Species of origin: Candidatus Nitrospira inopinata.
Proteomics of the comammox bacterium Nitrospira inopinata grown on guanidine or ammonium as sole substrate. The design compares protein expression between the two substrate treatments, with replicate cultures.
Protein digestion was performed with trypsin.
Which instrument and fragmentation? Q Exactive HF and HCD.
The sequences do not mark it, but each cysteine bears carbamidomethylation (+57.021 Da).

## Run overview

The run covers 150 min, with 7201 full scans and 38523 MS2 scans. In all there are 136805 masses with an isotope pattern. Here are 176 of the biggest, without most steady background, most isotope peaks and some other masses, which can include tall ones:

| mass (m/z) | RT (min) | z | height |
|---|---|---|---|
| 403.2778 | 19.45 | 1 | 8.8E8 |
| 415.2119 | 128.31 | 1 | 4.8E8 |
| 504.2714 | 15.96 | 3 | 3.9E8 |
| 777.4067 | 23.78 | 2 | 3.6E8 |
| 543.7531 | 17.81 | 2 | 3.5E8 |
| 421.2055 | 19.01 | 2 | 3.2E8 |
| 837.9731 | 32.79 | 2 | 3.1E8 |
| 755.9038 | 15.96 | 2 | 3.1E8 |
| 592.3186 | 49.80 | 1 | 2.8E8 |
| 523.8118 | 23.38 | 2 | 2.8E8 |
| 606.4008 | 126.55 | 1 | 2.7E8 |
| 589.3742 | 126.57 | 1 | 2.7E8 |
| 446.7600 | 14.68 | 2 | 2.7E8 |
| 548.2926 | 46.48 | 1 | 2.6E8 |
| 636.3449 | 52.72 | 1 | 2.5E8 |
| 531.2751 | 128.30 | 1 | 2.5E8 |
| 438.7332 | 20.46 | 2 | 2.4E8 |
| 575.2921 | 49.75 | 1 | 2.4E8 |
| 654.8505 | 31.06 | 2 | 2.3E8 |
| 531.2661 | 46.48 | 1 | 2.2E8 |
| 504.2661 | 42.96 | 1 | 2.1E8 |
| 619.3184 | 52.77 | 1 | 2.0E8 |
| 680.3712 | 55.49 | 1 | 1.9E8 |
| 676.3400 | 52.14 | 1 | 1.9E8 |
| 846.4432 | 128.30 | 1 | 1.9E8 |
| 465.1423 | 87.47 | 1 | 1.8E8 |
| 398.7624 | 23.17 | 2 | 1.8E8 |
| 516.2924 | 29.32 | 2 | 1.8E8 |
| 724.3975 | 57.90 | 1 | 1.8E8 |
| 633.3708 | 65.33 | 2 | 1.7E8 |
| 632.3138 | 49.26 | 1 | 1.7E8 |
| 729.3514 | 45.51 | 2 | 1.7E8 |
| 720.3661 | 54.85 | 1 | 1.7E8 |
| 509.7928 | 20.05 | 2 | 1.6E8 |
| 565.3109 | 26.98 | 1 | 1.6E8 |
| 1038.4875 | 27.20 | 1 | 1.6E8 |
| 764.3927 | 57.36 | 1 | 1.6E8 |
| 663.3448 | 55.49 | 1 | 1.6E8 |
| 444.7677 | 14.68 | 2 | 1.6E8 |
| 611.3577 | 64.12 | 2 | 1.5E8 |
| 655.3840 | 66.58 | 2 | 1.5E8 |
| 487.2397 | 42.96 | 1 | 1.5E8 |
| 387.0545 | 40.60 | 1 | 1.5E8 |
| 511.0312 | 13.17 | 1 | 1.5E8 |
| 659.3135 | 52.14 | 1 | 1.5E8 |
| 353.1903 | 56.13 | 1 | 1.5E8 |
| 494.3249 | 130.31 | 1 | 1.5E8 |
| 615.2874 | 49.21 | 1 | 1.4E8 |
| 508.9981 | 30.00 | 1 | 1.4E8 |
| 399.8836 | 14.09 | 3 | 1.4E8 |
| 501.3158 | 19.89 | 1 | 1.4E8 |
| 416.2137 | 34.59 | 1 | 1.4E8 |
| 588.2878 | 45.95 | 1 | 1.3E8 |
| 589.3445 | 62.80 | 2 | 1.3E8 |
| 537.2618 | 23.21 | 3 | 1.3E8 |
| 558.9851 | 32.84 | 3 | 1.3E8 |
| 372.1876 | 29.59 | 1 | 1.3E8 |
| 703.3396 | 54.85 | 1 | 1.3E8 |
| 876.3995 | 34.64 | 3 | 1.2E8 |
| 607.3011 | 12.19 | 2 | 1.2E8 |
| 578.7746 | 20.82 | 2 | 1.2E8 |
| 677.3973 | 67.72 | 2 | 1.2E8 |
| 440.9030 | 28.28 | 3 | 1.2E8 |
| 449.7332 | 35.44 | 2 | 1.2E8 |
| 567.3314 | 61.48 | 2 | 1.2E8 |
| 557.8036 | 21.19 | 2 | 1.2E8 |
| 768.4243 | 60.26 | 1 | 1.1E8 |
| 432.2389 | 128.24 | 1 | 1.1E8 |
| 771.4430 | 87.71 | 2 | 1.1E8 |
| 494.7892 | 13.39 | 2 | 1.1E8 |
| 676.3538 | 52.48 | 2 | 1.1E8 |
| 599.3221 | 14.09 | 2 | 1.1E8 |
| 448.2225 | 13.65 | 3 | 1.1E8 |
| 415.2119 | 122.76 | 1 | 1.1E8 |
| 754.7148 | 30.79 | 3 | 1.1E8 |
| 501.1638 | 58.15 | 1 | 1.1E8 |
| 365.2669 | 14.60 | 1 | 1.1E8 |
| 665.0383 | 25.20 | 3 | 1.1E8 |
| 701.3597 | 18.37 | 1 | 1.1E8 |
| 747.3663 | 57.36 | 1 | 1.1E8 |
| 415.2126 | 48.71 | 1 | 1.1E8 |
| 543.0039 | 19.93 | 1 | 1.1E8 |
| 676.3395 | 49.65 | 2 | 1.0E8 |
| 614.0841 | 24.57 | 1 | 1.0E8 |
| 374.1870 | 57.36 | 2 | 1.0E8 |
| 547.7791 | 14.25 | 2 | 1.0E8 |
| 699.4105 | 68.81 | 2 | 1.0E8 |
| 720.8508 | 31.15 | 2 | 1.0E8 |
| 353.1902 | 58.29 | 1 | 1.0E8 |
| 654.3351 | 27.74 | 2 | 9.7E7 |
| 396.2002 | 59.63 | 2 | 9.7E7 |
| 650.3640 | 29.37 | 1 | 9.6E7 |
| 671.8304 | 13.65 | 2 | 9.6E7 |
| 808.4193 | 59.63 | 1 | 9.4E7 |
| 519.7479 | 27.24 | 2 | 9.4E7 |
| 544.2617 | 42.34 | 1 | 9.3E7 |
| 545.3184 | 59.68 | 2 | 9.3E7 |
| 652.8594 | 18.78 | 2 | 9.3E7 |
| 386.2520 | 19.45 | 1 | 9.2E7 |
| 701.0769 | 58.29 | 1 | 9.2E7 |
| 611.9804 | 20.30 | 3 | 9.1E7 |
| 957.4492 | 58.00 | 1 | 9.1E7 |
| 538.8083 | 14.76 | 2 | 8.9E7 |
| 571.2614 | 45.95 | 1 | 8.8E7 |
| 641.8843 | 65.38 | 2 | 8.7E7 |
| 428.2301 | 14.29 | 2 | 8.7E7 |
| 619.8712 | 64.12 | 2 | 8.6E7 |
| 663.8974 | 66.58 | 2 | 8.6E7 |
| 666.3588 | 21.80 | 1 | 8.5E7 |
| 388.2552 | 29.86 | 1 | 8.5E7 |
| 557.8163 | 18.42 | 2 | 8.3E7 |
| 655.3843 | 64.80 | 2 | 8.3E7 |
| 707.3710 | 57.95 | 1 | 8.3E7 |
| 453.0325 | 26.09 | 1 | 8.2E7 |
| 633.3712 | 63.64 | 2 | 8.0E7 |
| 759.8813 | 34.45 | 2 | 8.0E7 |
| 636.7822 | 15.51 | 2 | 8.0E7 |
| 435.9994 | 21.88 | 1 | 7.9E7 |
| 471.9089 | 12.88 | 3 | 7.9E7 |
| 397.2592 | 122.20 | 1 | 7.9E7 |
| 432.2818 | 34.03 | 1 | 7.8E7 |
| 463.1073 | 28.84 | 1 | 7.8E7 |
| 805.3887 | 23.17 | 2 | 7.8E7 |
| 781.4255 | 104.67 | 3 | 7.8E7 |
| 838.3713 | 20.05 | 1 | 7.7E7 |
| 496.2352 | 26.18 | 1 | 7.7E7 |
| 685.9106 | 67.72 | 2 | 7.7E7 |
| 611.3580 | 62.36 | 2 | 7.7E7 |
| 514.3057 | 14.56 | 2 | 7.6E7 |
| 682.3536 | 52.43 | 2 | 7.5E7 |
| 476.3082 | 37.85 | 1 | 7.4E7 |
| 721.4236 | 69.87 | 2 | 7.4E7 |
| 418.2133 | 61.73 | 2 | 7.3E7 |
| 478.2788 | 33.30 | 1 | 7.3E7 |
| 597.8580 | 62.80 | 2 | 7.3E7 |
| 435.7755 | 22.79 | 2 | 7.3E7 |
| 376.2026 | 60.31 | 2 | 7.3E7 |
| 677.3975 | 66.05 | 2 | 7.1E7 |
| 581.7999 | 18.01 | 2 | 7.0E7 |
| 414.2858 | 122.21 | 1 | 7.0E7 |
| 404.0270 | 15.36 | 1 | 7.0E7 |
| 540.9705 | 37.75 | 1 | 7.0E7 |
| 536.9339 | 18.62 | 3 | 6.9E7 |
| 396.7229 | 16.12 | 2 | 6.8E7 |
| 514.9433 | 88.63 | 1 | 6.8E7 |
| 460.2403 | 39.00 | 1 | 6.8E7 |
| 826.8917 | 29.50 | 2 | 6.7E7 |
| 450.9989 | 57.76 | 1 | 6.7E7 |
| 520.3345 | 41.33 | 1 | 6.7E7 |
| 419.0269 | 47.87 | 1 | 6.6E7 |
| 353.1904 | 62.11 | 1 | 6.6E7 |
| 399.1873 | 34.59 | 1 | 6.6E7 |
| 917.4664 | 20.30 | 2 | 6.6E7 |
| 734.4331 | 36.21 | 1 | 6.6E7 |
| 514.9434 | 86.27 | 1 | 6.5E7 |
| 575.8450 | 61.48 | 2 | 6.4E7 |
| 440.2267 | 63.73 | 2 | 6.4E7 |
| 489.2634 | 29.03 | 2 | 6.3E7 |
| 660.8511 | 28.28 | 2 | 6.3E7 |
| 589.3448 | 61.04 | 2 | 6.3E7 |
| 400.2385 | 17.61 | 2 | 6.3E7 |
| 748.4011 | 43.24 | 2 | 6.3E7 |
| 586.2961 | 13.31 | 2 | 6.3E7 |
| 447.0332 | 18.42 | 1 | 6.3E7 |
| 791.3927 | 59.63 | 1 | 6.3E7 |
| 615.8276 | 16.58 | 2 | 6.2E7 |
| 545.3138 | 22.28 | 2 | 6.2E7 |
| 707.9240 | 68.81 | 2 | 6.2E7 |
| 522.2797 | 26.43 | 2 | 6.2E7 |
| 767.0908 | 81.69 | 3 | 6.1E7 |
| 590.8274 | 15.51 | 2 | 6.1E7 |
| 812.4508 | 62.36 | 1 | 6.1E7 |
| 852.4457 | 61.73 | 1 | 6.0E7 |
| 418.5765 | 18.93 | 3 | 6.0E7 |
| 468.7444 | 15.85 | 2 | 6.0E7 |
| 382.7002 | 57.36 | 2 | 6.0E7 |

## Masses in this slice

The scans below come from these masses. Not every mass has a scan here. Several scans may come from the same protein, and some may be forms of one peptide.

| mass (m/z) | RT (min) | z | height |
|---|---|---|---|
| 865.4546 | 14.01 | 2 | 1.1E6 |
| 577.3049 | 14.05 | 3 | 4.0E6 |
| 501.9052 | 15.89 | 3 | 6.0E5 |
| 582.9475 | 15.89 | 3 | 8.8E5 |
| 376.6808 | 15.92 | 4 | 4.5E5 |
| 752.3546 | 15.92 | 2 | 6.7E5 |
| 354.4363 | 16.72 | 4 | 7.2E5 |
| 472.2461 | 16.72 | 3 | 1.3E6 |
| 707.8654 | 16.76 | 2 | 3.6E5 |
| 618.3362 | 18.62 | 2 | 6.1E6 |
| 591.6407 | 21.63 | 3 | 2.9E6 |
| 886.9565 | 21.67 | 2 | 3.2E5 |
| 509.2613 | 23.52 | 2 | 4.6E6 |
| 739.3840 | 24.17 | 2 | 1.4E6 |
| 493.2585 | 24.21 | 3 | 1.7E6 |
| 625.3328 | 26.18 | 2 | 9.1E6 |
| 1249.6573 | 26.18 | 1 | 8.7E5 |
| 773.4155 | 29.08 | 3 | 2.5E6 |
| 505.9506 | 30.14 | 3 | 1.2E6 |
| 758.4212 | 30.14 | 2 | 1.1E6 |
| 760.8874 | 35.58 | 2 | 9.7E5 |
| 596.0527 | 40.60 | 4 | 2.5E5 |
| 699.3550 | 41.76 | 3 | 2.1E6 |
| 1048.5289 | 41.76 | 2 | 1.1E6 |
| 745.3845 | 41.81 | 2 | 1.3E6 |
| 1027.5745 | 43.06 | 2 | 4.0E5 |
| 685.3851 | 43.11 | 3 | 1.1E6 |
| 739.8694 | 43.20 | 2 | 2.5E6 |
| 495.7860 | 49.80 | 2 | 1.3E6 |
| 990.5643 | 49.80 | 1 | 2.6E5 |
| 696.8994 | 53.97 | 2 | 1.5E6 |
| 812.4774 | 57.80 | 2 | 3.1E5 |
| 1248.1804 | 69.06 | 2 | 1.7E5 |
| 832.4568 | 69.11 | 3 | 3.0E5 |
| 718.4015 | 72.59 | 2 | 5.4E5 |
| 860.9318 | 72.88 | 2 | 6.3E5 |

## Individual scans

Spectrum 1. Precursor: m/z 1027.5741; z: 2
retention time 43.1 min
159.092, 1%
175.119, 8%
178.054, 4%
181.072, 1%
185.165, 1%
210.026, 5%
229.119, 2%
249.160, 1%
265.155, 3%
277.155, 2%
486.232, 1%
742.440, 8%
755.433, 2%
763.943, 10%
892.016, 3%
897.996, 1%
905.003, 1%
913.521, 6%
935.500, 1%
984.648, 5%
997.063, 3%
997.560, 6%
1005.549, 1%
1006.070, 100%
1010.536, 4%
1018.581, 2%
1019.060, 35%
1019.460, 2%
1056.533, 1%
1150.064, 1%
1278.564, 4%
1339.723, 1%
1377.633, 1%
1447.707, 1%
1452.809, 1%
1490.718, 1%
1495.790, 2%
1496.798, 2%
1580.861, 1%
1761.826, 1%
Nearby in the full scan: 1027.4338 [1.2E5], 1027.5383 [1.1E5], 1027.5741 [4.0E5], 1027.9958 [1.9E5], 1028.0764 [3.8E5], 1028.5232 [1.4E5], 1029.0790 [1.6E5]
Fragment annotation:
mz,ion
175.119,y1 +R
763.943,y12²⁺
913.521,y15²⁺ +LAD
229.119,b2 +VE
1339.723,b12
1452.809,b13 +L
1580.861,b14 +Q
755.433,y12-NH3²⁺
905.003,y15-NH3²⁺
1019.060,parent-NH3²⁺
Call: VELADTQRELALLQK(+43.01)QR
Match confidence: about even
Source protein: Putative Cell division protein DivIVA (NITINOP_0285, A0A0S4KPI1, Candidatus Nitrospira), if the peptide is right

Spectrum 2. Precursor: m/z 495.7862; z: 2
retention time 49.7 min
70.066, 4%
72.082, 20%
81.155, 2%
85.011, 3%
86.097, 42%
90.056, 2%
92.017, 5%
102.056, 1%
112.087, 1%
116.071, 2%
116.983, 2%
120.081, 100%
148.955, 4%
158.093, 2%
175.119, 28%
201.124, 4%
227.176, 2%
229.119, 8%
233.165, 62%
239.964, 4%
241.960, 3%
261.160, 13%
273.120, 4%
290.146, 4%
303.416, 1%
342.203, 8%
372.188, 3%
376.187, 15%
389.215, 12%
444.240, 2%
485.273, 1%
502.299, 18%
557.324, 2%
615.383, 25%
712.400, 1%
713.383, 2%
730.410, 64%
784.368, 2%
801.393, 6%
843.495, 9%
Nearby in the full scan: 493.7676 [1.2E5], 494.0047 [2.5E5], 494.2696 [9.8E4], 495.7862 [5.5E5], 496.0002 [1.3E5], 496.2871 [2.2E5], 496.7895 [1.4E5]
Fragment annotation:
mz,ion
175.119,y1 +R
290.146,y2 +D
389.215,y3 +V
502.299,y4 +L
615.383,y5 +L
730.410,y6 +D
843.495,y7 +L
261.160,b2 +FL
376.187,b3 +D
158.093,y1-NH3
273.120,y2-NH3
372.188,y3-NH3
485.273,y4-NH3
712.400,y6-H2O
713.383,y6-NH3
233.165,a2
201.124,int(LD-CO)
227.176,int(LL)
229.119,int(LD)
342.203,int(LDL)
72.082,Imm-V
86.097,Imm-L/I
112.087,Imm-R-NH3
120.081,Imm-F
Call: FLDLLVDR
Match confidence: almost certain
Source protein: Uncharacterized protein (NITINOP_1000, A0A0S4KNN6, Candidatus Nitrospira)

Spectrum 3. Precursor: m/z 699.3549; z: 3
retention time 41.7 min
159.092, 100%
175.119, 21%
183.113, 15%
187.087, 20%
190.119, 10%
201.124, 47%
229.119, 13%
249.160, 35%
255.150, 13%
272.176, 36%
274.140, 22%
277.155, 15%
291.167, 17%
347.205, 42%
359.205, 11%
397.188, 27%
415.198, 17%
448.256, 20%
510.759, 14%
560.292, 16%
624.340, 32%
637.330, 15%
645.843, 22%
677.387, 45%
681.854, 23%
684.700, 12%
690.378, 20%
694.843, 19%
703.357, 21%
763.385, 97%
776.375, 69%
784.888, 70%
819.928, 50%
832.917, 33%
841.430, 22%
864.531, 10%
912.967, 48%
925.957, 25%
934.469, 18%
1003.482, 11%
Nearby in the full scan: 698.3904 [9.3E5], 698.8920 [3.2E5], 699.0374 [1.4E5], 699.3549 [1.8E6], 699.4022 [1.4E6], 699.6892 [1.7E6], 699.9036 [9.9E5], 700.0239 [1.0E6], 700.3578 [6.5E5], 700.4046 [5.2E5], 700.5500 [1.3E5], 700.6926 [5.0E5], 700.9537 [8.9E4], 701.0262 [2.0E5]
Fragment annotation:
mz,ion
175.119,y1 +R
347.205,y3 +TA
359.205,y6²⁺ +RVD
510.759,y9²⁺ +STD
560.292,y10²⁺ +V
645.843,y11²⁺ +K(+43.01)
703.357,y12²⁺ +D
784.888,y13²⁺ +Y
841.430,y14²⁺ +I
934.469,y15²⁺ +W
229.119,b2 +EV
415.198,b3 +W
925.957,b15²⁺
1003.482,y9-NH3
637.330,y11-NH3²⁺
694.843,y12-NH3²⁺
776.375,y13-NH3²⁺
832.917,y14-NH3²⁺
397.188,b3-H2O
201.124,a2
249.160,int(IY-CO)
277.155,int(IY)
159.092,Imm-W
Call: EVWIYDK(+43.01)VSTDRVDTAR
Match confidence: more likely than not
Source protein: Lipoprotein SmpA/OmlA domain-containing protein (NITINOP_3325, A0A0S4KY91, Candidatus Nitrospira), if the peptide is right

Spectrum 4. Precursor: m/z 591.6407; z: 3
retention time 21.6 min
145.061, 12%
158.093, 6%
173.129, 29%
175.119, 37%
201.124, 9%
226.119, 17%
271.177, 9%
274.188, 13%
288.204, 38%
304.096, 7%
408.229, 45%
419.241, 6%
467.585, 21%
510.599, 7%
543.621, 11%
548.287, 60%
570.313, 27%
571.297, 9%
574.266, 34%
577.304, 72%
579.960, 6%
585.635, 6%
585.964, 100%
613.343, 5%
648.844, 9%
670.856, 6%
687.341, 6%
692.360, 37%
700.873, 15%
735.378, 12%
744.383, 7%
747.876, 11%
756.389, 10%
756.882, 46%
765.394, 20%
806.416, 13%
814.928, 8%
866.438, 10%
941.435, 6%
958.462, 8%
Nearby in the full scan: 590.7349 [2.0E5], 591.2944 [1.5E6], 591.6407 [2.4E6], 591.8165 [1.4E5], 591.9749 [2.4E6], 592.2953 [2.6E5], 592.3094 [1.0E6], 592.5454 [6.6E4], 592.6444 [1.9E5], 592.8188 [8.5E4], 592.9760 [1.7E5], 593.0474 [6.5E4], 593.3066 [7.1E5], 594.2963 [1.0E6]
Fragment annotation:
mz,ion
175.119,y1 +R
408.229,y7²⁺
700.873,y12²⁺
467.585,y12³⁺
765.394,y13²⁺ +E
510.599,y13³⁺
814.928,y14²⁺ +V
543.621,y14³⁺
145.061,b1 +(+43.01)-T
958.462,b8
735.378,b13²⁺
158.093,y1-NH3
613.343,y5-NH3
648.844,y11-NH3²⁺
692.360,y12-NH3²⁺
756.389,y13-H2O²⁺
756.882,y13-NH3²⁺
806.416,y14-NH3²⁺
226.119,b2-H2O
941.435,b8-NH3
585.635,parent-H2O³⁺
585.964,parent-NH3³⁺
173.129,int(SL-CO)
201.124,int(SL)
Call: (+43.01)-TVESLNRDNAGLRER
Match confidence: highly likely
Source protein: Putative Cell division protein DivIVA (NITINOP_0285, A0A0S4KPI1, Candidatus Nitrospira)

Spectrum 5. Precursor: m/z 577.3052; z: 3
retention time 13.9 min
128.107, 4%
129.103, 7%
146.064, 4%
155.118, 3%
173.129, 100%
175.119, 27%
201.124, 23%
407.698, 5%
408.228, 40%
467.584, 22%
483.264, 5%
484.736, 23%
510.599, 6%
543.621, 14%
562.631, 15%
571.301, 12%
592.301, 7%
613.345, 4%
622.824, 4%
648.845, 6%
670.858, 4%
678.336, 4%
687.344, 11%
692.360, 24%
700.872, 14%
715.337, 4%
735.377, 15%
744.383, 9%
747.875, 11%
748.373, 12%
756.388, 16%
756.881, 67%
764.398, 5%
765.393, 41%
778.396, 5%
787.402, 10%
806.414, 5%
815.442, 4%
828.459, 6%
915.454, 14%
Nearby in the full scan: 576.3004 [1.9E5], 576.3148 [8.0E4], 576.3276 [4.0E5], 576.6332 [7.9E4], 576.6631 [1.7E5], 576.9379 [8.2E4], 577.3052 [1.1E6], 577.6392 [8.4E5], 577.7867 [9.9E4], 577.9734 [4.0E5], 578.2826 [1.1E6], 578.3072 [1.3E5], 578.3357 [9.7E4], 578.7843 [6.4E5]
Relative to scan 4, this peptide measures about 43.01 Da lighter. Recurring here: that scan's y1, y7²⁺, y12²⁺, y12³⁺, y13²⁺, y13³⁺ and y14³⁺. Shifted by that mass: that scan's b8 to 915.454.
Fragment annotation:
mz,ion
175.119,y1 +R
815.442,y7
408.228,y7²⁺
700.872,y12²⁺
467.584,y12³⁺
765.393,y13²⁺ +E
510.599,y13³⁺
543.621,y14³⁺ +V
201.124,b2 +TV
915.454,b8
778.396,b14²⁺
613.345,y5-NH3
592.301,y10-NH3²⁺
648.845,y11-NH3²⁺
692.360,y12-NH3²⁺
756.388,y13-H2O²⁺
756.881,y13-NH3²⁺
806.414,y14-NH3²⁺
173.129,a2
571.301,parent-H2O³⁺
Call: TVESLNRDNAGLRER
Match confidence: highly likely
Source protein: Putative Cell division protein DivIVA (NITINOP_0285, A0A0S4KPI1, Candidatus Nitrospira)

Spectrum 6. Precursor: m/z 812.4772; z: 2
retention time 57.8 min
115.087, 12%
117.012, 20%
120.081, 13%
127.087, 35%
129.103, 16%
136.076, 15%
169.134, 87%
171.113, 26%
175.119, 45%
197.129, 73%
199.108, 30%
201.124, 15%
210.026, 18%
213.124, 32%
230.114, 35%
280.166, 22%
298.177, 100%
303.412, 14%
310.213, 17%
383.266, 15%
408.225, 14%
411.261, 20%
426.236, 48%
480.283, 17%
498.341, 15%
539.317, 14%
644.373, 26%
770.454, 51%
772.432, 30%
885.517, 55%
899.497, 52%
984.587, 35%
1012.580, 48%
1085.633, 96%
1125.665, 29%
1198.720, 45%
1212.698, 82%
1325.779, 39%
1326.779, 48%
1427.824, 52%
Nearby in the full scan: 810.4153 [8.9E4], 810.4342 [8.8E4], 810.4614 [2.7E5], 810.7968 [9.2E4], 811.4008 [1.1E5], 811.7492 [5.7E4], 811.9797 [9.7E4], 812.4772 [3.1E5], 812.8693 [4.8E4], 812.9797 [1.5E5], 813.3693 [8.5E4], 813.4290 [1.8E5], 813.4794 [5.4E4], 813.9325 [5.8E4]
Fragment annotation:
mz,ion
644.373,y6
772.432,y7 +Q
885.517,y8 +L
984.587,y9 +V
1085.633,y10 +T
1198.720,y11 +I
1326.779,y12 +Q
1427.824,y13 +T
197.129,b2 +PV
298.177,b3 +T
426.236,b4 +Q
539.317,b5 +I
280.166,b3-H2O
408.225,b4-H2O
169.134,a2
201.124,int(VT)
230.114,int(TQ)
Call: PVTQITVLQGAIRDL
Match confidence: almost certain
Source protein: Uncharacterized protein (NITINOP_1000, A0A0S4KNN6, Candidatus Nitrospira)

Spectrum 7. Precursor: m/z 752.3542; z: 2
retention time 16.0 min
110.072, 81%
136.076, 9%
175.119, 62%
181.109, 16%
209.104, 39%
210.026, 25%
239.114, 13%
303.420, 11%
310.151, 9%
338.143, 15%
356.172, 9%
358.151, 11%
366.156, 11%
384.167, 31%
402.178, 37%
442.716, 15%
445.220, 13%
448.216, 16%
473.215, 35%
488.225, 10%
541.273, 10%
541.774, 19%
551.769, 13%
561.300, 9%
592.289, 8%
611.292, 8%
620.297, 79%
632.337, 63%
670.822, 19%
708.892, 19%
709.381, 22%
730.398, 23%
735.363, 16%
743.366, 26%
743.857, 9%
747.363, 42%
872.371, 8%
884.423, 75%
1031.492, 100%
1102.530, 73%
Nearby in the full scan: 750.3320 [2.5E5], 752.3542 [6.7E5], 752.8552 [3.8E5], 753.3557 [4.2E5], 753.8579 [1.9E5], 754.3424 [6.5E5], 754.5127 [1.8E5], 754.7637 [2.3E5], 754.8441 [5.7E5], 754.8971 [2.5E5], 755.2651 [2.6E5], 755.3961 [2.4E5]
Fragment annotation:
mz,ion
175.119,y1 +R
448.216,y4 +GTD
561.300,y5 +L
632.337,y6 +A
747.363,y7 +D
884.423,y8 +H
442.716,y8²⁺
1031.492,y9 +F
1102.530,y10 +A
551.769,y10²⁺
620.297,y11²⁺ +H
670.822,y12²⁺ +T
402.178,b3 +YTH
473.215,b4 +A
872.371,b7 +FHD
611.292,y11-H2O²⁺
384.167,b3-H2O
445.220,a4
181.109,int(HA-CO)
209.104,int(HA)
239.114,int(TH)
310.151,int(THA)
356.172,int(HAF)
110.072,Imm-H
136.076,Imm-Y
Call: YTHAFHDALGTDR
Match confidence: almost certain
Source protein: Outer membrane protein beta-barrel domain-containing protein (NITINOP_0220, A0A0S4KL83, Candidatus Nitrospira)

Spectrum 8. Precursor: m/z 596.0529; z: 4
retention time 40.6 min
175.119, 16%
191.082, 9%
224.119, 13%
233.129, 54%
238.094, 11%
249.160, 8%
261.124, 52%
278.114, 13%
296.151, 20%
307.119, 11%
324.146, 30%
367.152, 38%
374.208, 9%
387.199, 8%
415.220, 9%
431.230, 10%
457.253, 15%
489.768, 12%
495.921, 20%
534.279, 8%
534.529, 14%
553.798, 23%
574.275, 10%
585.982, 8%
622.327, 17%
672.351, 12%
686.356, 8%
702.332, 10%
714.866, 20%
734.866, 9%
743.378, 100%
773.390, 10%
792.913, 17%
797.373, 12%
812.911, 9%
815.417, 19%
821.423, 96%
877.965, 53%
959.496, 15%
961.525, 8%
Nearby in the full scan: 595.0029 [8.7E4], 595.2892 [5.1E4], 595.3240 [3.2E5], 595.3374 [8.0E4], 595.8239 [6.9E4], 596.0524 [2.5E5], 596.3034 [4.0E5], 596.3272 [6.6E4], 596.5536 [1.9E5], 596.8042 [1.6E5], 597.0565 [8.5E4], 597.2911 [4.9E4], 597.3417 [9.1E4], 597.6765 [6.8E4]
Fragment annotation:
mz,ion
175.119,y1 +R
457.253,y5
489.768,y9²⁺
553.798,y10²⁺ +Q
622.327,y11²⁺ +H
415.220,y11³⁺
686.356,y13²⁺ +GA
714.866,y14²⁺ +G
743.378,y15²⁺ +G
495.921,y15³⁺
792.913,y16²⁺ +V
821.423,y17²⁺ +G
877.965,y18²⁺ +I
959.496,y19²⁺ +Y
672.351,y20³⁺ +P
367.152,b2 +(+43.01)-WH
797.373,b6
702.332,b13²⁺
734.866,y15-NH3²⁺
812.911,y17-NH3²⁺
233.129,int(PY-CO)
261.124,int(PY)
374.208,int(PYI)
431.230,int(PYIG)
Call: (+43.01)-WHPYIGVGGGAHQFAFRPGGAR
Match confidence: more likely than not
Source protein: Outer membrane protein beta-barrel domain-containing protein (NITINOP_0220, A0A0S4KL83, Candidatus Nitrospira), if the peptide is right

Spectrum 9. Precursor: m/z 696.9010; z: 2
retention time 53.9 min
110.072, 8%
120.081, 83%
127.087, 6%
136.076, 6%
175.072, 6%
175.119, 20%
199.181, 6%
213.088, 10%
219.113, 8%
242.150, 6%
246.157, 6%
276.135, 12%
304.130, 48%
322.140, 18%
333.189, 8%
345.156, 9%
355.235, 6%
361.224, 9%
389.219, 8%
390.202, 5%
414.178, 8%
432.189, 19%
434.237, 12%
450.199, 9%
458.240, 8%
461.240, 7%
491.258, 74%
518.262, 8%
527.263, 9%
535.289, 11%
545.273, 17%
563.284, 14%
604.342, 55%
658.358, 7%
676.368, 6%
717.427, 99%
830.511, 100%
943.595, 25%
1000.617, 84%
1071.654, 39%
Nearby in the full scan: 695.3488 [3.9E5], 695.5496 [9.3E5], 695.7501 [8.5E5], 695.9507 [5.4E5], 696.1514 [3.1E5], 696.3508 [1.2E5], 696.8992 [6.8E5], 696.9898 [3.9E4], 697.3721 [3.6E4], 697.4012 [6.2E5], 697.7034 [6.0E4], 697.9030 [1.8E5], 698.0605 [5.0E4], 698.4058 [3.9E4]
Fragment annotation:
mz,ion
175.119,y1 +R
246.157,y2 +A
333.189,y3 +S
434.237,y4 +T
491.258,y5 +G
604.342,y6 +L
717.427,y7 +I
830.511,y8 +I
943.595,y9 +L
1000.617,y10 +G
1071.654,y11 +A
175.072,b2 +SS
322.140,b3 +F
450.199,b5 +AG
563.284,b6 +L
676.368,b7 +I
304.130,b3-H2O
432.189,b5-H2O
545.273,b6-H2O
658.358,b7-H2O
535.289,a6
219.113,int(FA)
242.150,int(AGL)
276.135,int(FAG)
355.235,int(AGLI)
389.219,int(FAGL)
120.081,Imm-F
Call: SSFAGLIILGTSAR
Match confidence: almost certain
Source protein: Lipoprotein SmpA/OmlA domain-containing protein (NITINOP_3325, A0A0S4KY91, Candidatus Nitrospira)

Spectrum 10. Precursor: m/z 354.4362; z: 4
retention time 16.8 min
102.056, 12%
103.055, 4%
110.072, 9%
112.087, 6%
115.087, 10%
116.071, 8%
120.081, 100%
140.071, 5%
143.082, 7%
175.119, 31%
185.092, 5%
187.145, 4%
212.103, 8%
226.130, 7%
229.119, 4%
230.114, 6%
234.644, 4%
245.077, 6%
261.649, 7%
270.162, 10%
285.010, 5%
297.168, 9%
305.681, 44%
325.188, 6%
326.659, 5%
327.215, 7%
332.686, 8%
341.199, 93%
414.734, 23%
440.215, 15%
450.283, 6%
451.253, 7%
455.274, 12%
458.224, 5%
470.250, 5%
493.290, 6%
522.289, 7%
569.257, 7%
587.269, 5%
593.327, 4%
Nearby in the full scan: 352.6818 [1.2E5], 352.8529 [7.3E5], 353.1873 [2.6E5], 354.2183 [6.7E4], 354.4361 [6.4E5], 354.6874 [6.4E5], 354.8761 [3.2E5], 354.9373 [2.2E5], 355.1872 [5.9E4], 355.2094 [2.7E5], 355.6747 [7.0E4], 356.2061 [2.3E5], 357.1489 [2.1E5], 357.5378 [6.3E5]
Fragment annotation:
mz,ion
175.119,y1 +R
234.644,y3²⁺ +HR
270.162,y4²⁺ +A
305.681,y5²⁺ +A
341.199,y6²⁺ +A
414.734,y7²⁺ +F
230.114,b2 +QT
458.224,b4 +LD
587.269,b5 +E
451.253,y3-NH3
226.130,y3-NH3²⁺
522.289,y4-NH3
261.649,y4-NH3²⁺
593.327,y5-NH3
297.168,y5-NH3²⁺
332.686,y6-NH3²⁺
470.250,y8-H2O²⁺
212.103,b2-H2O
325.188,b3-H2O
440.215,b4-H2O
569.257,b5-H2O
115.087,int(AA-CO)
143.082,int(AA)
229.119,int(LD)
245.077,int(DE)
102.056,Imm-E
110.072,Imm-H
112.087,Imm-R-NH3
120.081,Imm-F
Call: QTLDEFAAAHRR
Match confidence: almost certain
Source protein: Uncharacterized protein (NITINOP_0721, A0A0S4KQX3, Candidatus Nitrospira)

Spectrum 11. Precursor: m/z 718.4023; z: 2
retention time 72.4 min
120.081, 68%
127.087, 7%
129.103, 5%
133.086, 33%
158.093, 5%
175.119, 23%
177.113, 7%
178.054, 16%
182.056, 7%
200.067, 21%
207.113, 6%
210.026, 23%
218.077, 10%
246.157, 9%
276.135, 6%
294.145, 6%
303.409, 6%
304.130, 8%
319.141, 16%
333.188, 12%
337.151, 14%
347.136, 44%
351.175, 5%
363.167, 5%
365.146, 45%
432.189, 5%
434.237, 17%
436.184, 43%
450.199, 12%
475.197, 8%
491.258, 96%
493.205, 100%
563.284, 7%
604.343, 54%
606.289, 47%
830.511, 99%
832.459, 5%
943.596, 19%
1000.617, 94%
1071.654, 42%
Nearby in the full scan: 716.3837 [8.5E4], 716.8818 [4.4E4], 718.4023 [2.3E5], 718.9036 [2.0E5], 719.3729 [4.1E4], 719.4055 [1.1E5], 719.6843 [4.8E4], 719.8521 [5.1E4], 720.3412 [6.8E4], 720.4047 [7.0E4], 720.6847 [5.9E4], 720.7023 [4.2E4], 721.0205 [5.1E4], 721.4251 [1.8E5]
Relative to scan 9, this peptide measures about 43.00 Da heavier. Shared peaks include that scan's y3, y4, y5, y6, y8, y9, y10 and y11. Shifted by that mass: scan 9's b2 to 218.077, b3 to 365.146, b5 to 493.205, b6 to 606.289.
Fragment annotation:
mz,ion
175.119,y1 +R
246.157,y2 +A
333.188,y3 +S
434.237,y4 +T
491.258,y5 +G
604.343,y6 +L
830.511,y8 +II
943.596,y9 +L
1000.617,y10 +G
1071.654,y11 +A
218.077,b2 +(+43.01)-SS
365.146,b3 +F
436.184,b4 +A
493.205,b5 +G
606.289,b6 +L
832.459,b8 +II
158.093,y1-NH3
200.067,b2-H2O
347.136,b3-H2O
475.197,b5-H2O
337.151,a3
276.135,int(FAG)
363.167,int(SFAG)
120.081,Imm-F
Call: (+43.01)-SSFAGLIILGTSAR
Match confidence: highly likely
Source protein: Lipoprotein SmpA/OmlA domain-containing protein (NITINOP_3325, A0A0S4KY91, Candidatus Nitrospira)

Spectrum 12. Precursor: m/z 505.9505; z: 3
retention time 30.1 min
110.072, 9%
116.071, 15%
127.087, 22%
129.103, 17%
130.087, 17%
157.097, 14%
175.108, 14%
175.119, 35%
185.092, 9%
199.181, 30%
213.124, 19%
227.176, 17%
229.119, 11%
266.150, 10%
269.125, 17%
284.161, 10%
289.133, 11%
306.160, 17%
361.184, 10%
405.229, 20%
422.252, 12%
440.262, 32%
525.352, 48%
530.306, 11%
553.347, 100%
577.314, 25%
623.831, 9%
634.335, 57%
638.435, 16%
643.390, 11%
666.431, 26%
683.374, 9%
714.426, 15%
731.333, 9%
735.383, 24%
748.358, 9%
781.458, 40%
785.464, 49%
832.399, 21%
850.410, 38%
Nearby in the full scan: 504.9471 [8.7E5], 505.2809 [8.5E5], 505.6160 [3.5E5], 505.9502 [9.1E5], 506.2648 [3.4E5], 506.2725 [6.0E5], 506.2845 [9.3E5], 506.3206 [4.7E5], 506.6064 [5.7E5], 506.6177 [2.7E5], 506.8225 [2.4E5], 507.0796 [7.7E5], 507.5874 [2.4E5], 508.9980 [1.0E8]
Fragment annotation:
mz,ion
175.119,y1 +R
306.160,y2 +M
405.229,y3 +V
577.314,y5 +AT
634.335,y6 +G
735.383,y7 +T
850.410,y8 +D
440.262,b4
553.347,b5 +I
666.431,b6 +I
781.458,b7 +D
289.133,y2-NH3
832.399,y8-H2O
422.252,b4-H2O
525.352,a5
638.435,a6
199.181,int(II-CO)
227.176,int(II)
229.119,int(ID)
266.150,int(PVS-H2O)
284.161,int(PVS)
Call: RPVSIIDTGATVMR
Match confidence: almost certain
Source protein: Type I phosphodiesterase/nucleotide pyrophosphatase (NITINOP_0135, A0A0S4KL76, Candidatus Nitrospira)

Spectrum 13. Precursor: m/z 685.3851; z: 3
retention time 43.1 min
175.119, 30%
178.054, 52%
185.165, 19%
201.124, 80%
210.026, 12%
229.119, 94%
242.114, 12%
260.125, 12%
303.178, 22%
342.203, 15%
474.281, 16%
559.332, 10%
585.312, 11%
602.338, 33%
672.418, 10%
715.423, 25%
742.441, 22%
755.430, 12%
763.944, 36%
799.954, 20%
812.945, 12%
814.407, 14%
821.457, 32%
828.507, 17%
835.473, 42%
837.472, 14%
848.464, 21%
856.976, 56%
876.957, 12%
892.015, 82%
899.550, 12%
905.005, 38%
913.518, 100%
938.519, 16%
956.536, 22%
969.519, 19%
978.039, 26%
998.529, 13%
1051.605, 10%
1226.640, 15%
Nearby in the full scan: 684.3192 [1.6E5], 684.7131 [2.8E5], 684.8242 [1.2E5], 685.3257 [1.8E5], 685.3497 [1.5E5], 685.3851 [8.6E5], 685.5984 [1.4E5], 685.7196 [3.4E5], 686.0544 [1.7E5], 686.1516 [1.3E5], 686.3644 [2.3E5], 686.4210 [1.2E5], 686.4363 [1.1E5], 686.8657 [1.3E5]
Fragment annotation:
mz,ion
175.119,y1 +R
303.178,y2 +Q
474.281,y3 +K(+43.01)
602.338,y4 +Q
715.423,y5 +L
828.507,y6 +L
899.550,y7 +A
763.944,y12²⁺
821.457,y13²⁺ +D
856.976,y14²⁺ +A
913.518,y15²⁺ +L
978.039,y16²⁺ +E
229.119,b2 +VE
342.203,b3 +L
1226.640,b11
585.312,y4-NH3
755.430,y12-NH3²⁺
812.945,y13-NH3²⁺
848.464,y14-NH3²⁺
905.005,y15-NH3²⁺
969.519,y16-NH3²⁺
201.124,a2
Call: VELADTQRELALLQK(+43.01)QR
Match confidence: highly likely
Source protein: Putative Cell division protein DivIVA (NITINOP_0285, A0A0S4KPI1, Candidatus Nitrospira)

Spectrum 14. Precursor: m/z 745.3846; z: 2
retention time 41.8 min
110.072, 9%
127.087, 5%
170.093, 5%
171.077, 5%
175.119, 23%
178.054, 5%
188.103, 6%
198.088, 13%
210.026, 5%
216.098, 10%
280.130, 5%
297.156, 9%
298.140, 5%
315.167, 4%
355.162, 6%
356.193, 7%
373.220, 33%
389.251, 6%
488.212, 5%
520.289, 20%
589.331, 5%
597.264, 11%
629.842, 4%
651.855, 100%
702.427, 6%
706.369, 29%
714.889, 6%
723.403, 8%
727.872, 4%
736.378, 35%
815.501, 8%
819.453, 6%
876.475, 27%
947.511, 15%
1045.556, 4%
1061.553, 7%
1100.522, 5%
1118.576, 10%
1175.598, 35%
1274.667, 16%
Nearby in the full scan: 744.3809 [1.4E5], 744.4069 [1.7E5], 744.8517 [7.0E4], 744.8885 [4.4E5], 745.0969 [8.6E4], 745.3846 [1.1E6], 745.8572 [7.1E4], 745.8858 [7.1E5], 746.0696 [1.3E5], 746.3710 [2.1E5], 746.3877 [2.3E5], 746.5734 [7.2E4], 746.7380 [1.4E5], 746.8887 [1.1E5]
Fragment annotation:
mz,ion
175.119,y1 +R
373.220,y3 +PT
520.289,y4 +F
706.369,y5 +W
819.453,y6 +I
876.475,y7 +G
947.511,y8 +A
1061.553,y9 +N
1118.576,y10 +G
1175.598,y11 +G
1274.667,y12 +V
216.098,b2 +QS
315.167,b3 +V
356.193,y3-NH3
198.088,b2-H2O
297.156,b3-H2O
298.140,b3-NH3
355.162,b4-NH3
597.264,b7-NH3
1100.522,b11-NH3
188.103,a2
736.378,parent-H2O²⁺
Call: QSVGGNAGIWFPTR
Match confidence: almost certain
Source protein: Outer membrane protein beta-barrel domain-containing protein (NITINOP_0220, A0A0S4KL83, Candidatus Nitrospira)

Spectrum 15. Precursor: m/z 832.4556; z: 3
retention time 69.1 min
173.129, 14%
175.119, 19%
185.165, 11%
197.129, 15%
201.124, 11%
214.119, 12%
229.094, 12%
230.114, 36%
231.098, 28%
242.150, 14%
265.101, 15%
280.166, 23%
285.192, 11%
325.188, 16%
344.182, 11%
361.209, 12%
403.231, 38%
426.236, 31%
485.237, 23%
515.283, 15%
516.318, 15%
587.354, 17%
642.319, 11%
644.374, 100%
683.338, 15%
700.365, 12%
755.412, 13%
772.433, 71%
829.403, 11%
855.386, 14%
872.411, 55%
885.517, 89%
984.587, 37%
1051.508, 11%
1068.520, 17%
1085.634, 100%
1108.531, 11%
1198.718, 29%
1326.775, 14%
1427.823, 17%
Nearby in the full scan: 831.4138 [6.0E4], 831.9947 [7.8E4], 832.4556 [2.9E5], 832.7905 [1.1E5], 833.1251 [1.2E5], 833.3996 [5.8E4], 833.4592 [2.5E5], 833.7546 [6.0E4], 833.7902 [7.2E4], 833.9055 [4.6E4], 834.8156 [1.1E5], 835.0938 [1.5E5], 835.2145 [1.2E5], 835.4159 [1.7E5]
Relative to scan 6, the neutral mass is about 871.41 Da heavier. Recurring here: scan 6's y6, y7, y8, y9, y10, y11, y12 and y13.
Fragment annotation:
mz,ion
403.231,y3 +RDL
516.318,y4 +I
587.354,y5 +A
644.374,y6 +G
772.433,y7 +Q
885.517,y8 +L
984.587,y9 +V
1085.634,y10 +T
1198.718,y11 +I
1326.775,y12 +Q
1427.823,y13 +T
231.098,b2 +TE
344.182,b3 +L
515.283,b4 +K(+43.01)
700.365,b6 +NA
872.411,b8 +GD
485.237,b9²⁺ +P
755.412,y7-NH3
683.338,b6-NH3
855.386,b8-NH3
1051.508,b10-NH3
173.129,int(VT-CO)
197.129,int(PV)
201.124,int(VT)
230.114,int(TQ)
242.150,int(QI)
285.192,int(LK(+43.01))
426.236,int(PVTQ)
Call: TELK(+43.01)NAGDPVTQITVLQGAIRDL
Match confidence: highly likely
Source protein: Uncharacterized protein (NITINOP_1000, A0A0S4KNN6, Candidatus Nitrospira)

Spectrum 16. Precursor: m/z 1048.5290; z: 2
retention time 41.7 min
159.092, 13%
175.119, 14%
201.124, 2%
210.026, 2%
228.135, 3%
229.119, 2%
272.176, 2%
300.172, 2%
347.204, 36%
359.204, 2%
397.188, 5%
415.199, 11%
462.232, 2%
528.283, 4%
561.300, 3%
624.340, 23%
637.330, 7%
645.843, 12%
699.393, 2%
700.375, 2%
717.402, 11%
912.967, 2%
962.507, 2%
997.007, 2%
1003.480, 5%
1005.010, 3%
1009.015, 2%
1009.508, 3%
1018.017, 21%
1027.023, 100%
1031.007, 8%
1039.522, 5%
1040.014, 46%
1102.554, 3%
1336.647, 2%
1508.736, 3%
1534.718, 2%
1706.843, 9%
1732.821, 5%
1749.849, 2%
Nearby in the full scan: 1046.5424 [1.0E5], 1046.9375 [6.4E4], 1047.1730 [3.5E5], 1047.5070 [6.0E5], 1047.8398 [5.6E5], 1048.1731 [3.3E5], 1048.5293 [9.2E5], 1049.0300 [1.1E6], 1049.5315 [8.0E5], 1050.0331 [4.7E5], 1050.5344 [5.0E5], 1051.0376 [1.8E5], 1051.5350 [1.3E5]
Fragment annotation:
mz,ion
175.119,y1 +R
347.204,y3 +TA
462.232,y4 +D
561.300,y5 +V
717.402,y6 +R
645.843,y11²⁺
229.119,b2 +EV
415.199,b3 +W
528.283,b4 +I
1749.849,b14
699.393,y6-H2O
700.375,y6-NH3
1003.480,y9-NH3
1102.554,y10-NH3
637.330,y11-NH3²⁺
397.188,b3-H2O
1732.821,b14-NH3
201.124,a2
1039.522,parent-H2O²⁺
1040.014,parent-NH3²⁺
272.176,int(WI-CO)
300.172,int(WI)
159.092,Imm-W
Call: EVWIYDK(+43.01)VSTDRVDTAR
Match confidence: highly likely
Source protein: Lipoprotein SmpA/OmlA domain-containing protein (NITINOP_3325, A0A0S4KY91, Candidatus Nitrospira)

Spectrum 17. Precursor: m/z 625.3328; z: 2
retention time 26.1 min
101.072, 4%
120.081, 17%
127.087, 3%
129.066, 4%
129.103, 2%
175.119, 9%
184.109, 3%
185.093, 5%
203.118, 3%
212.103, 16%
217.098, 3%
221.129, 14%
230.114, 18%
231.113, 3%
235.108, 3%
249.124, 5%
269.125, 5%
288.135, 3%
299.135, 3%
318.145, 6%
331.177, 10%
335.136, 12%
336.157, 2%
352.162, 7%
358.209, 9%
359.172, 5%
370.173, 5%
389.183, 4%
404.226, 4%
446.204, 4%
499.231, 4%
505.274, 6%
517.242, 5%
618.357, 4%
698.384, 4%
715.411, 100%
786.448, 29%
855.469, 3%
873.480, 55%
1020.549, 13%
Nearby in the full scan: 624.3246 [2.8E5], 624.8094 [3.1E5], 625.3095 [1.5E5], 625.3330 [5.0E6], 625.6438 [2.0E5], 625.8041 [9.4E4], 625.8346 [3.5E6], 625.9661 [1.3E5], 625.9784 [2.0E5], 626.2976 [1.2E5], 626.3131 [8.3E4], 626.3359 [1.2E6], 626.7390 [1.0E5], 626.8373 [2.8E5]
Fragment annotation:
mz,ion
175.119,y1 +R
404.226,y3 +TQ
505.274,y4 +T
618.357,y5 +L
715.411,y6 +P
358.209,y6²⁺
786.448,y7 +A
873.480,y8 +S
1020.549,y9 +F
129.066,b2 +GA
230.114,b3 +T
698.384,y6-NH3
855.469,y8-H2O
212.103,b3-H2O
359.172,b4-H2O
446.204,b5-H2O
517.242,b6-H2O
101.072,a2
217.098,int(FS-H2O)
221.129,int(TF-CO)
231.113,int(TF-H2O)
235.108,int(FS)
249.124,int(TF)
318.145,int(TFS-H2O)
336.157,int(TFS)
120.081,Imm-F
Call: GATFSAPLTTQR
Match confidence: almost certain
Source protein: Outer membrane protein beta-barrel domain-containing protein (NITINOP_0220, A0A0S4KL83, Candidatus Nitrospira)

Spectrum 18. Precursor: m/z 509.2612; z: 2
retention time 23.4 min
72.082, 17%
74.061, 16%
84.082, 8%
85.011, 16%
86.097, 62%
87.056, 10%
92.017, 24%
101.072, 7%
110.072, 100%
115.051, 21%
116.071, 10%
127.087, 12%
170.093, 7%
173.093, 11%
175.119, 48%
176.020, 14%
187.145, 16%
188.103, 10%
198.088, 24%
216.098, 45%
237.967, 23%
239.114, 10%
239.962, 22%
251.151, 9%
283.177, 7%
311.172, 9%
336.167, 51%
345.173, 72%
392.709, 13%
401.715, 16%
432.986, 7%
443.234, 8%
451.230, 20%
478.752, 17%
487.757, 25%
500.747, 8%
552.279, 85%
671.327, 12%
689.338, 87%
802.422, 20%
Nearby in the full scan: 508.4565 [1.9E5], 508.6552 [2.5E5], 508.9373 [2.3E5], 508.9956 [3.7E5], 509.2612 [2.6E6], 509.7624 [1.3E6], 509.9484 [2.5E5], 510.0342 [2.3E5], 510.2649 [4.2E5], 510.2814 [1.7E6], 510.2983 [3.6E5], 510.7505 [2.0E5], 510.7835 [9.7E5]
Fragment annotation:
mz,ion
175.119,y1 +R
451.230,y3 +FE
552.279,y4 +T
689.338,y5 +H
345.173,y5²⁺
802.422,y6 +L
401.715,y6²⁺
115.051,b1 +(+43.01)-A
216.098,b2 +T
671.327,y5-H2O
336.167,y5-H2O²⁺
392.709,y6-H2O²⁺
443.234,y7-H2O²⁺
198.088,b2-H2O
311.172,b3-H2O
87.056,a1
188.103,a2
500.747,parent-NH3²⁺
239.114,int(HT)
251.151,int(LH)
74.061,Imm-T
86.097,Imm-L/I
110.072,Imm-H
Call: (+43.01)-ATLHTFER
Match confidence: highly likely
Source protein: Putative Cell division protein DivIVA (NITINOP_0285, A0A0S4KPI1, Candidatus Nitrospira)

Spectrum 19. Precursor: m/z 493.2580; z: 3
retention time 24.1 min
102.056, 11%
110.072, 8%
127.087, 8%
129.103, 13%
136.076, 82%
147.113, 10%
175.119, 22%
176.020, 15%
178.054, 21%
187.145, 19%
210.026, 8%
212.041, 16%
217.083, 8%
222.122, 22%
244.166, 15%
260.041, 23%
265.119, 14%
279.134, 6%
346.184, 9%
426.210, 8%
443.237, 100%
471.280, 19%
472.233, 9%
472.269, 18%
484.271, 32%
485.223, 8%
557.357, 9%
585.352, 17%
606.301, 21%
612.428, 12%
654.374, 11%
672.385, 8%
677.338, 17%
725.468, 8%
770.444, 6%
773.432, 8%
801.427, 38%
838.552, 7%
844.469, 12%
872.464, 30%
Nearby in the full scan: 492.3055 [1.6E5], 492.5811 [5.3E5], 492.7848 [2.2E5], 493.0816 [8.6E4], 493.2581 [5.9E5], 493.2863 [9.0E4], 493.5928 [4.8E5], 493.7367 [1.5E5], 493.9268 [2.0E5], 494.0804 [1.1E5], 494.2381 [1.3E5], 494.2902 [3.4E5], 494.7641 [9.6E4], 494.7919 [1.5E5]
Fragment annotation:
mz,ion
175.119,y1 +R
346.184,y3 +NG
443.237,y4 +P
222.122,y4²⁺
606.301,y5 +Y
677.338,y6 +A
472.269,b4
585.352,b5 +I
672.385,b6 +S
801.427,b7 +E
872.464,b8 +A
426.210,y4-NH3
654.374,b6-H2O
557.357,a5
773.432,a7
844.469,a8
217.083,int(SE)
102.056,Imm-E
136.076,Imm-Y
Call: RPFAISEAYPNGR
Match confidence: almost certain
Source protein: Outer membrane protein beta-barrel domain-containing protein (NITINOP_0220, A0A0S4KL83, Candidatus Nitrospira)

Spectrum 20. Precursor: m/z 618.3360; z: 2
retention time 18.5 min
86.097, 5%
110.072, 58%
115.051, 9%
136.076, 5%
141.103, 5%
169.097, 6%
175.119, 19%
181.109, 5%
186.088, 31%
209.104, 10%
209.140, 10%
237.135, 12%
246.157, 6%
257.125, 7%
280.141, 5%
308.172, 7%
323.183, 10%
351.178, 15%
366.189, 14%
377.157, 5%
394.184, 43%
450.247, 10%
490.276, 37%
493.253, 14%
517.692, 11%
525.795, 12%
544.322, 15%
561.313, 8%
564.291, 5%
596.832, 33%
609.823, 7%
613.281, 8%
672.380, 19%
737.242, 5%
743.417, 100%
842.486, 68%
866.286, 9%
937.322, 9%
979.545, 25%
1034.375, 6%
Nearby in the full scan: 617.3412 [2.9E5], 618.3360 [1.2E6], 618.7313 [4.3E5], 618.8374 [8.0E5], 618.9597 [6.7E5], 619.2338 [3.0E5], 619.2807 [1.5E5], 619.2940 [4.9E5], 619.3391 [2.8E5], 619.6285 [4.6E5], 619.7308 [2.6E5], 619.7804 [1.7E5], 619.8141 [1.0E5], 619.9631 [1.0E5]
Fragment annotation:
mz,ion
175.119,y1 +R
246.157,y2 +A
544.322,y5 +GQI
672.380,y6 +Q
743.417,y7 +A
842.486,y8 +V
979.545,y9 +H
490.276,y9²⁺
525.795,y10²⁺ +A
561.313,y11²⁺ +A
115.051,b1 +(+43.01)-A
186.088,b2 +A
257.125,b3 +A
394.184,b4 +H
493.253,b5 +V
564.291,b6 +A
366.189,a4
609.823,parent-NH3²⁺
181.109,int(AH-CO)
209.104,int(AH)
209.140,int(HV-CO)
237.135,int(HV)
280.141,int(AAH)
308.172,int(AHV)
86.097,Imm-L/I
110.072,Imm-H
Call: (+43.01)-AAAHVAQGQIAR
Match confidence: highly likely
Source protein: MotA/TolQ/ExbB proton channel family protein (NITINOP_1944, A0A0S4KWX3, Candidatus Nitrospira)

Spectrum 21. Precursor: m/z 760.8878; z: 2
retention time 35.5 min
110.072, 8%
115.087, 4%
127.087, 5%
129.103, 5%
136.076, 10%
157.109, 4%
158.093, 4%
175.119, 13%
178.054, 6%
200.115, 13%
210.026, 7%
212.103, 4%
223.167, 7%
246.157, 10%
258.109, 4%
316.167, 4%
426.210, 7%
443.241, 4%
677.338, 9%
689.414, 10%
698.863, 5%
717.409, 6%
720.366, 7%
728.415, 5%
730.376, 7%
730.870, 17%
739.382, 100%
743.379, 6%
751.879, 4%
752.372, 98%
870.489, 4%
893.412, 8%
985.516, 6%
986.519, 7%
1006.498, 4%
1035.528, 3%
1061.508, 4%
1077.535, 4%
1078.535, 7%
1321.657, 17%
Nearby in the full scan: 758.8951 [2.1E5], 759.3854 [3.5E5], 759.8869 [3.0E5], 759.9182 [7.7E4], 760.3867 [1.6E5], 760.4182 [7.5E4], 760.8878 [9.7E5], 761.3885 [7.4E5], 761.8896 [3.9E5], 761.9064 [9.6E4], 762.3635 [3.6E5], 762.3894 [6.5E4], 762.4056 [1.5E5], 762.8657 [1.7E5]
Against scan 19, the neutral mass is about 43.01 Da heavier. Shared peaks include that scan's y1, y4 and y6.
Fragment annotation:
mz,ion
175.119,y1 +R
443.241,y4 +PNG
677.338,y6 +AY
893.412,y8 +SE
1006.498,y9 +I
1077.535,y10 +A
1321.657,y12 +PF
200.115,b1 +(+43.01)-R
1078.535,b9
157.109,y1-H2O
158.093,y1-NH3
426.210,y4-NH3
1061.508,b9-NH3
751.879,parent-H2O²⁺
752.372,parent-NH3²⁺
212.103,int(PN)
316.167,int(PFA)
136.076,Imm-Y
Call: (+43.01)-RPFAISEAYPNGR
Match confidence: highly likely
Source protein: Outer membrane protein beta-barrel domain-containing protein (NITINOP_0220, A0A0S4KL83, Candidatus Nitrospira)

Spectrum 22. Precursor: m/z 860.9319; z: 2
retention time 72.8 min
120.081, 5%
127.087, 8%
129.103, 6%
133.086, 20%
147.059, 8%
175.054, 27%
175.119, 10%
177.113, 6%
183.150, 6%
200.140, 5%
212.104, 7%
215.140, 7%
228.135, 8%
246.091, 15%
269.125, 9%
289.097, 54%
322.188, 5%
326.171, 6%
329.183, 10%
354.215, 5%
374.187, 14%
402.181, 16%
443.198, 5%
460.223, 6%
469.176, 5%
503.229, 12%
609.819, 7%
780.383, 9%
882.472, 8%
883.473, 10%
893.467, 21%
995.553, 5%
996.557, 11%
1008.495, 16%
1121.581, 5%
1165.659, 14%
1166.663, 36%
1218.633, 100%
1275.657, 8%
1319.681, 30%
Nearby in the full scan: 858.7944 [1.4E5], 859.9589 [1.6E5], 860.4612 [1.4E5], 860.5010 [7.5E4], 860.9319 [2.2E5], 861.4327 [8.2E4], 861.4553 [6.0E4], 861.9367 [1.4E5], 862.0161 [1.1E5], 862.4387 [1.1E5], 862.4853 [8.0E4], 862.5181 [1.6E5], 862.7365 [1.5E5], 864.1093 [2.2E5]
Fragment annotation:
mz,ion
175.119,y1 +R
322.188,y2 +F
780.383,y6
893.467,y7 +I
1008.495,y8 +D
1121.581,y9 +L
1218.633,y10 +P
609.819,y10²⁺
1319.681,y11 +T
175.054,b1 +(+43.01)-M
289.097,b2 +N
402.181,b3 +I
503.229,b4 +T
147.059,a1
374.187,a3
200.140,int(NI-CO)
215.140,int(IT)
228.135,int(NI)
326.171,int(PLD)
329.183,int(NIT)
120.081,Imm-F
Call: (+43.01)-MNITPLDIQQMAFR
Match confidence: highly likely
Source protein: Putative Cell division protein DivIVA (NITINOP_0285, A0A0S4KPI1, Candidatus Nitrospira)

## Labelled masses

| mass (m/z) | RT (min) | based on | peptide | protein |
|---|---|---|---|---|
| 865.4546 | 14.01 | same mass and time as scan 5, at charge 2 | TVESLNRDNAGLRER | Putative Cell division protein DivIVA (A0A0S4KPI1) |
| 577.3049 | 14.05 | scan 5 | TVESLNRDNAGLRER | Putative Cell division protein DivIVA (A0A0S4KPI1) |
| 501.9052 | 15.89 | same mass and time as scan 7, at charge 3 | YTHAFHDALGTDR | Outer membrane protein beta-barrel domain-containing protein (A0A0S4KL83) |
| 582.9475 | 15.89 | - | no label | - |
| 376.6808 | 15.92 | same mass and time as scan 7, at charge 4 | YTHAFHDALGTDR | Outer membrane protein beta-barrel domain-containing protein (A0A0S4KL83) |
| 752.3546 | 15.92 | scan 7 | YTHAFHDALGTDR | Outer membrane protein beta-barrel domain-containing protein (A0A0S4KL83) |
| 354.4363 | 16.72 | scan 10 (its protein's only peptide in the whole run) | QTLDEFAAAHRR | Uncharacterized protein (A0A0S4KQX3) (rests on one peptide) |
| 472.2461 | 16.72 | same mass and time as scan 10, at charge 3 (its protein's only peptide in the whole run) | QTLDEFAAAHRR | Uncharacterized protein (A0A0S4KQX3) (rests on one peptide) |
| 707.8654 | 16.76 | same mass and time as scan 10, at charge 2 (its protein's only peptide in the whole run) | QTLDEFAAAHRR | Uncharacterized protein (A0A0S4KQX3) (rests on one peptide) |
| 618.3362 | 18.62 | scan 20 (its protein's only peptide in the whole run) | (+43.01)-AAAHVAQGQIAR | MotA/TolQ/ExbB proton channel family protein (A0A0S4KWX3) (rests on one peptide) |
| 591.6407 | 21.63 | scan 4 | (+43.01)-TVESLNRDNAGLRER | Putative Cell division protein DivIVA (A0A0S4KPI1) |
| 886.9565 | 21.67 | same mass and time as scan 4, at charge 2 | (+43.01)-TVESLNRDNAGLRER | Putative Cell division protein DivIVA (A0A0S4KPI1) |
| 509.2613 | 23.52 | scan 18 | (+43.01)-ATLHTFER | Putative Cell division protein DivIVA (A0A0S4KPI1) |
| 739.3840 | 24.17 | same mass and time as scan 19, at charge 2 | RPFAISEAYPNGR | Outer membrane protein beta-barrel domain-containing protein (A0A0S4KL83) |
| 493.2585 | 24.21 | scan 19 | RPFAISEAYPNGR | Outer membrane protein beta-barrel domain-containing protein (A0A0S4KL83) |
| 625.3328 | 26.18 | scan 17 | GATFSAPLTTQR | Outer membrane protein beta-barrel domain-containing protein (A0A0S4KL83) |
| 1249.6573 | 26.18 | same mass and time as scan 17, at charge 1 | GATFSAPLTTQR | Outer membrane protein beta-barrel domain-containing protein (A0A0S4KL83) |
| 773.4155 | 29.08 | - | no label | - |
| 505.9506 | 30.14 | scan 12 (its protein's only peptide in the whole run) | RPVSIIDTGATVMR | Type I phosphodiesterase/nucleotide pyrophosphatase (A0A0S4KL76) (rests on one peptide) |
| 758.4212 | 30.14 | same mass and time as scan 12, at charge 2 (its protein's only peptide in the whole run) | RPVSIIDTGATVMR | Type I phosphodiesterase/nucleotide pyrophosphatase (A0A0S4KL76) (rests on one peptide) |
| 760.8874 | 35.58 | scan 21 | (+43.01)-RPFAISEAYPNGR | Outer membrane protein beta-barrel domain-containing protein (A0A0S4KL83) |
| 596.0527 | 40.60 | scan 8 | (+43.01)-WHPYIGVGGGAHQFAFRPGGAR (uncertain) | Outer membrane protein beta-barrel domain-containing protein (A0A0S4KL83), if the peptide is right |
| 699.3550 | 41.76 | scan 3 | EVWIYDK(+43.01)VSTDRVDTAR (uncertain) | Lipoprotein SmpA/OmlA domain-containing protein (A0A0S4KY91), if the peptide is right |
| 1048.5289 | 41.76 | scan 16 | EVWIYDK(+43.01)VSTDRVDTAR | Lipoprotein SmpA/OmlA domain-containing protein (A0A0S4KY91) |
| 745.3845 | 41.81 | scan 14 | QSVGGNAGIWFPTR | Outer membrane protein beta-barrel domain-containing protein (A0A0S4KL83) |
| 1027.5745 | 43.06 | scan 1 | VELADTQRELALLQK(+43.01)QR (only a guess) | Putative Cell division protein DivIVA (A0A0S4KPI1), if the peptide is right |
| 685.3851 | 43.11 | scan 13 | VELADTQRELALLQK(+43.01)QR | Putative Cell division protein DivIVA (A0A0S4KPI1) |
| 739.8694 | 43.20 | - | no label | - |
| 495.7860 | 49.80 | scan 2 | FLDLLVDR | Uncharacterized protein (A0A0S4KNN6) |
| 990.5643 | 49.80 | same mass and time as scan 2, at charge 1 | FLDLLVDR | Uncharacterized protein (A0A0S4KNN6) |
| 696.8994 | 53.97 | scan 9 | SSFAGLIILGTSAR | Lipoprotein SmpA/OmlA domain-containing protein (A0A0S4KY91) |
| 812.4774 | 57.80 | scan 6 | PVTQITVLQGAIRDL | Uncharacterized protein (A0A0S4KNN6) |
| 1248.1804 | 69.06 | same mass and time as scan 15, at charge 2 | TELK(+43.01)NAGDPVTQITVLQGAIRDL | Uncharacterized protein (A0A0S4KNN6) |
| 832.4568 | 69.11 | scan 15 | TELK(+43.01)NAGDPVTQITVLQGAIRDL | Uncharacterized protein (A0A0S4KNN6) |
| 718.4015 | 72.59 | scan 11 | (+43.01)-SSFAGLIILGTSAR | Lipoprotein SmpA/OmlA domain-containing protein (A0A0S4KY91) |
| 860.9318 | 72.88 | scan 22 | (+43.01)-MNITPLDIQQMAFR | Putative Cell division protein DivIVA (A0A0S4KPI1) |

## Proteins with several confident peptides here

- Scans 2, 6 and 15: 3 peptides of Uncharacterized protein (NITINOP_1000, A0A0S4KNN6, Candidatus Nitrospira). These scans cover residues 47-54 and 67-89 of its 89 residues.
- Scans 4, 5, 13, 18 and 22: 4 peptides of Putative Cell division protein DivIVA (NITINOP_0285, A0A0S4KPI1, Candidatus Nitrospira). These scans cover residues 1-14, 35-49, 109-125 and 134-141 of its 170 residues. Scan 1 may belong here too.
- Scans 7, 14, 17, 19 and 21: 4 peptides of Outer membrane protein beta-barrel domain-containing protein (NITINOP_0220, A0A0S4KL83, Candidatus Nitrospira). These scans cover residues 70-83, 140-152, 175-186 and 214-226 of its 264 residues. Scan 8 may belong here too.
- Scans 9, 11 and 16: 2 peptides of Lipoprotein SmpA/OmlA domain-containing protein (NITINOP_3325, A0A0S4KY91, Candidatus Nitrospira). These scans cover residues 66-96 of its 129 residues. Scan 3 may belong here too.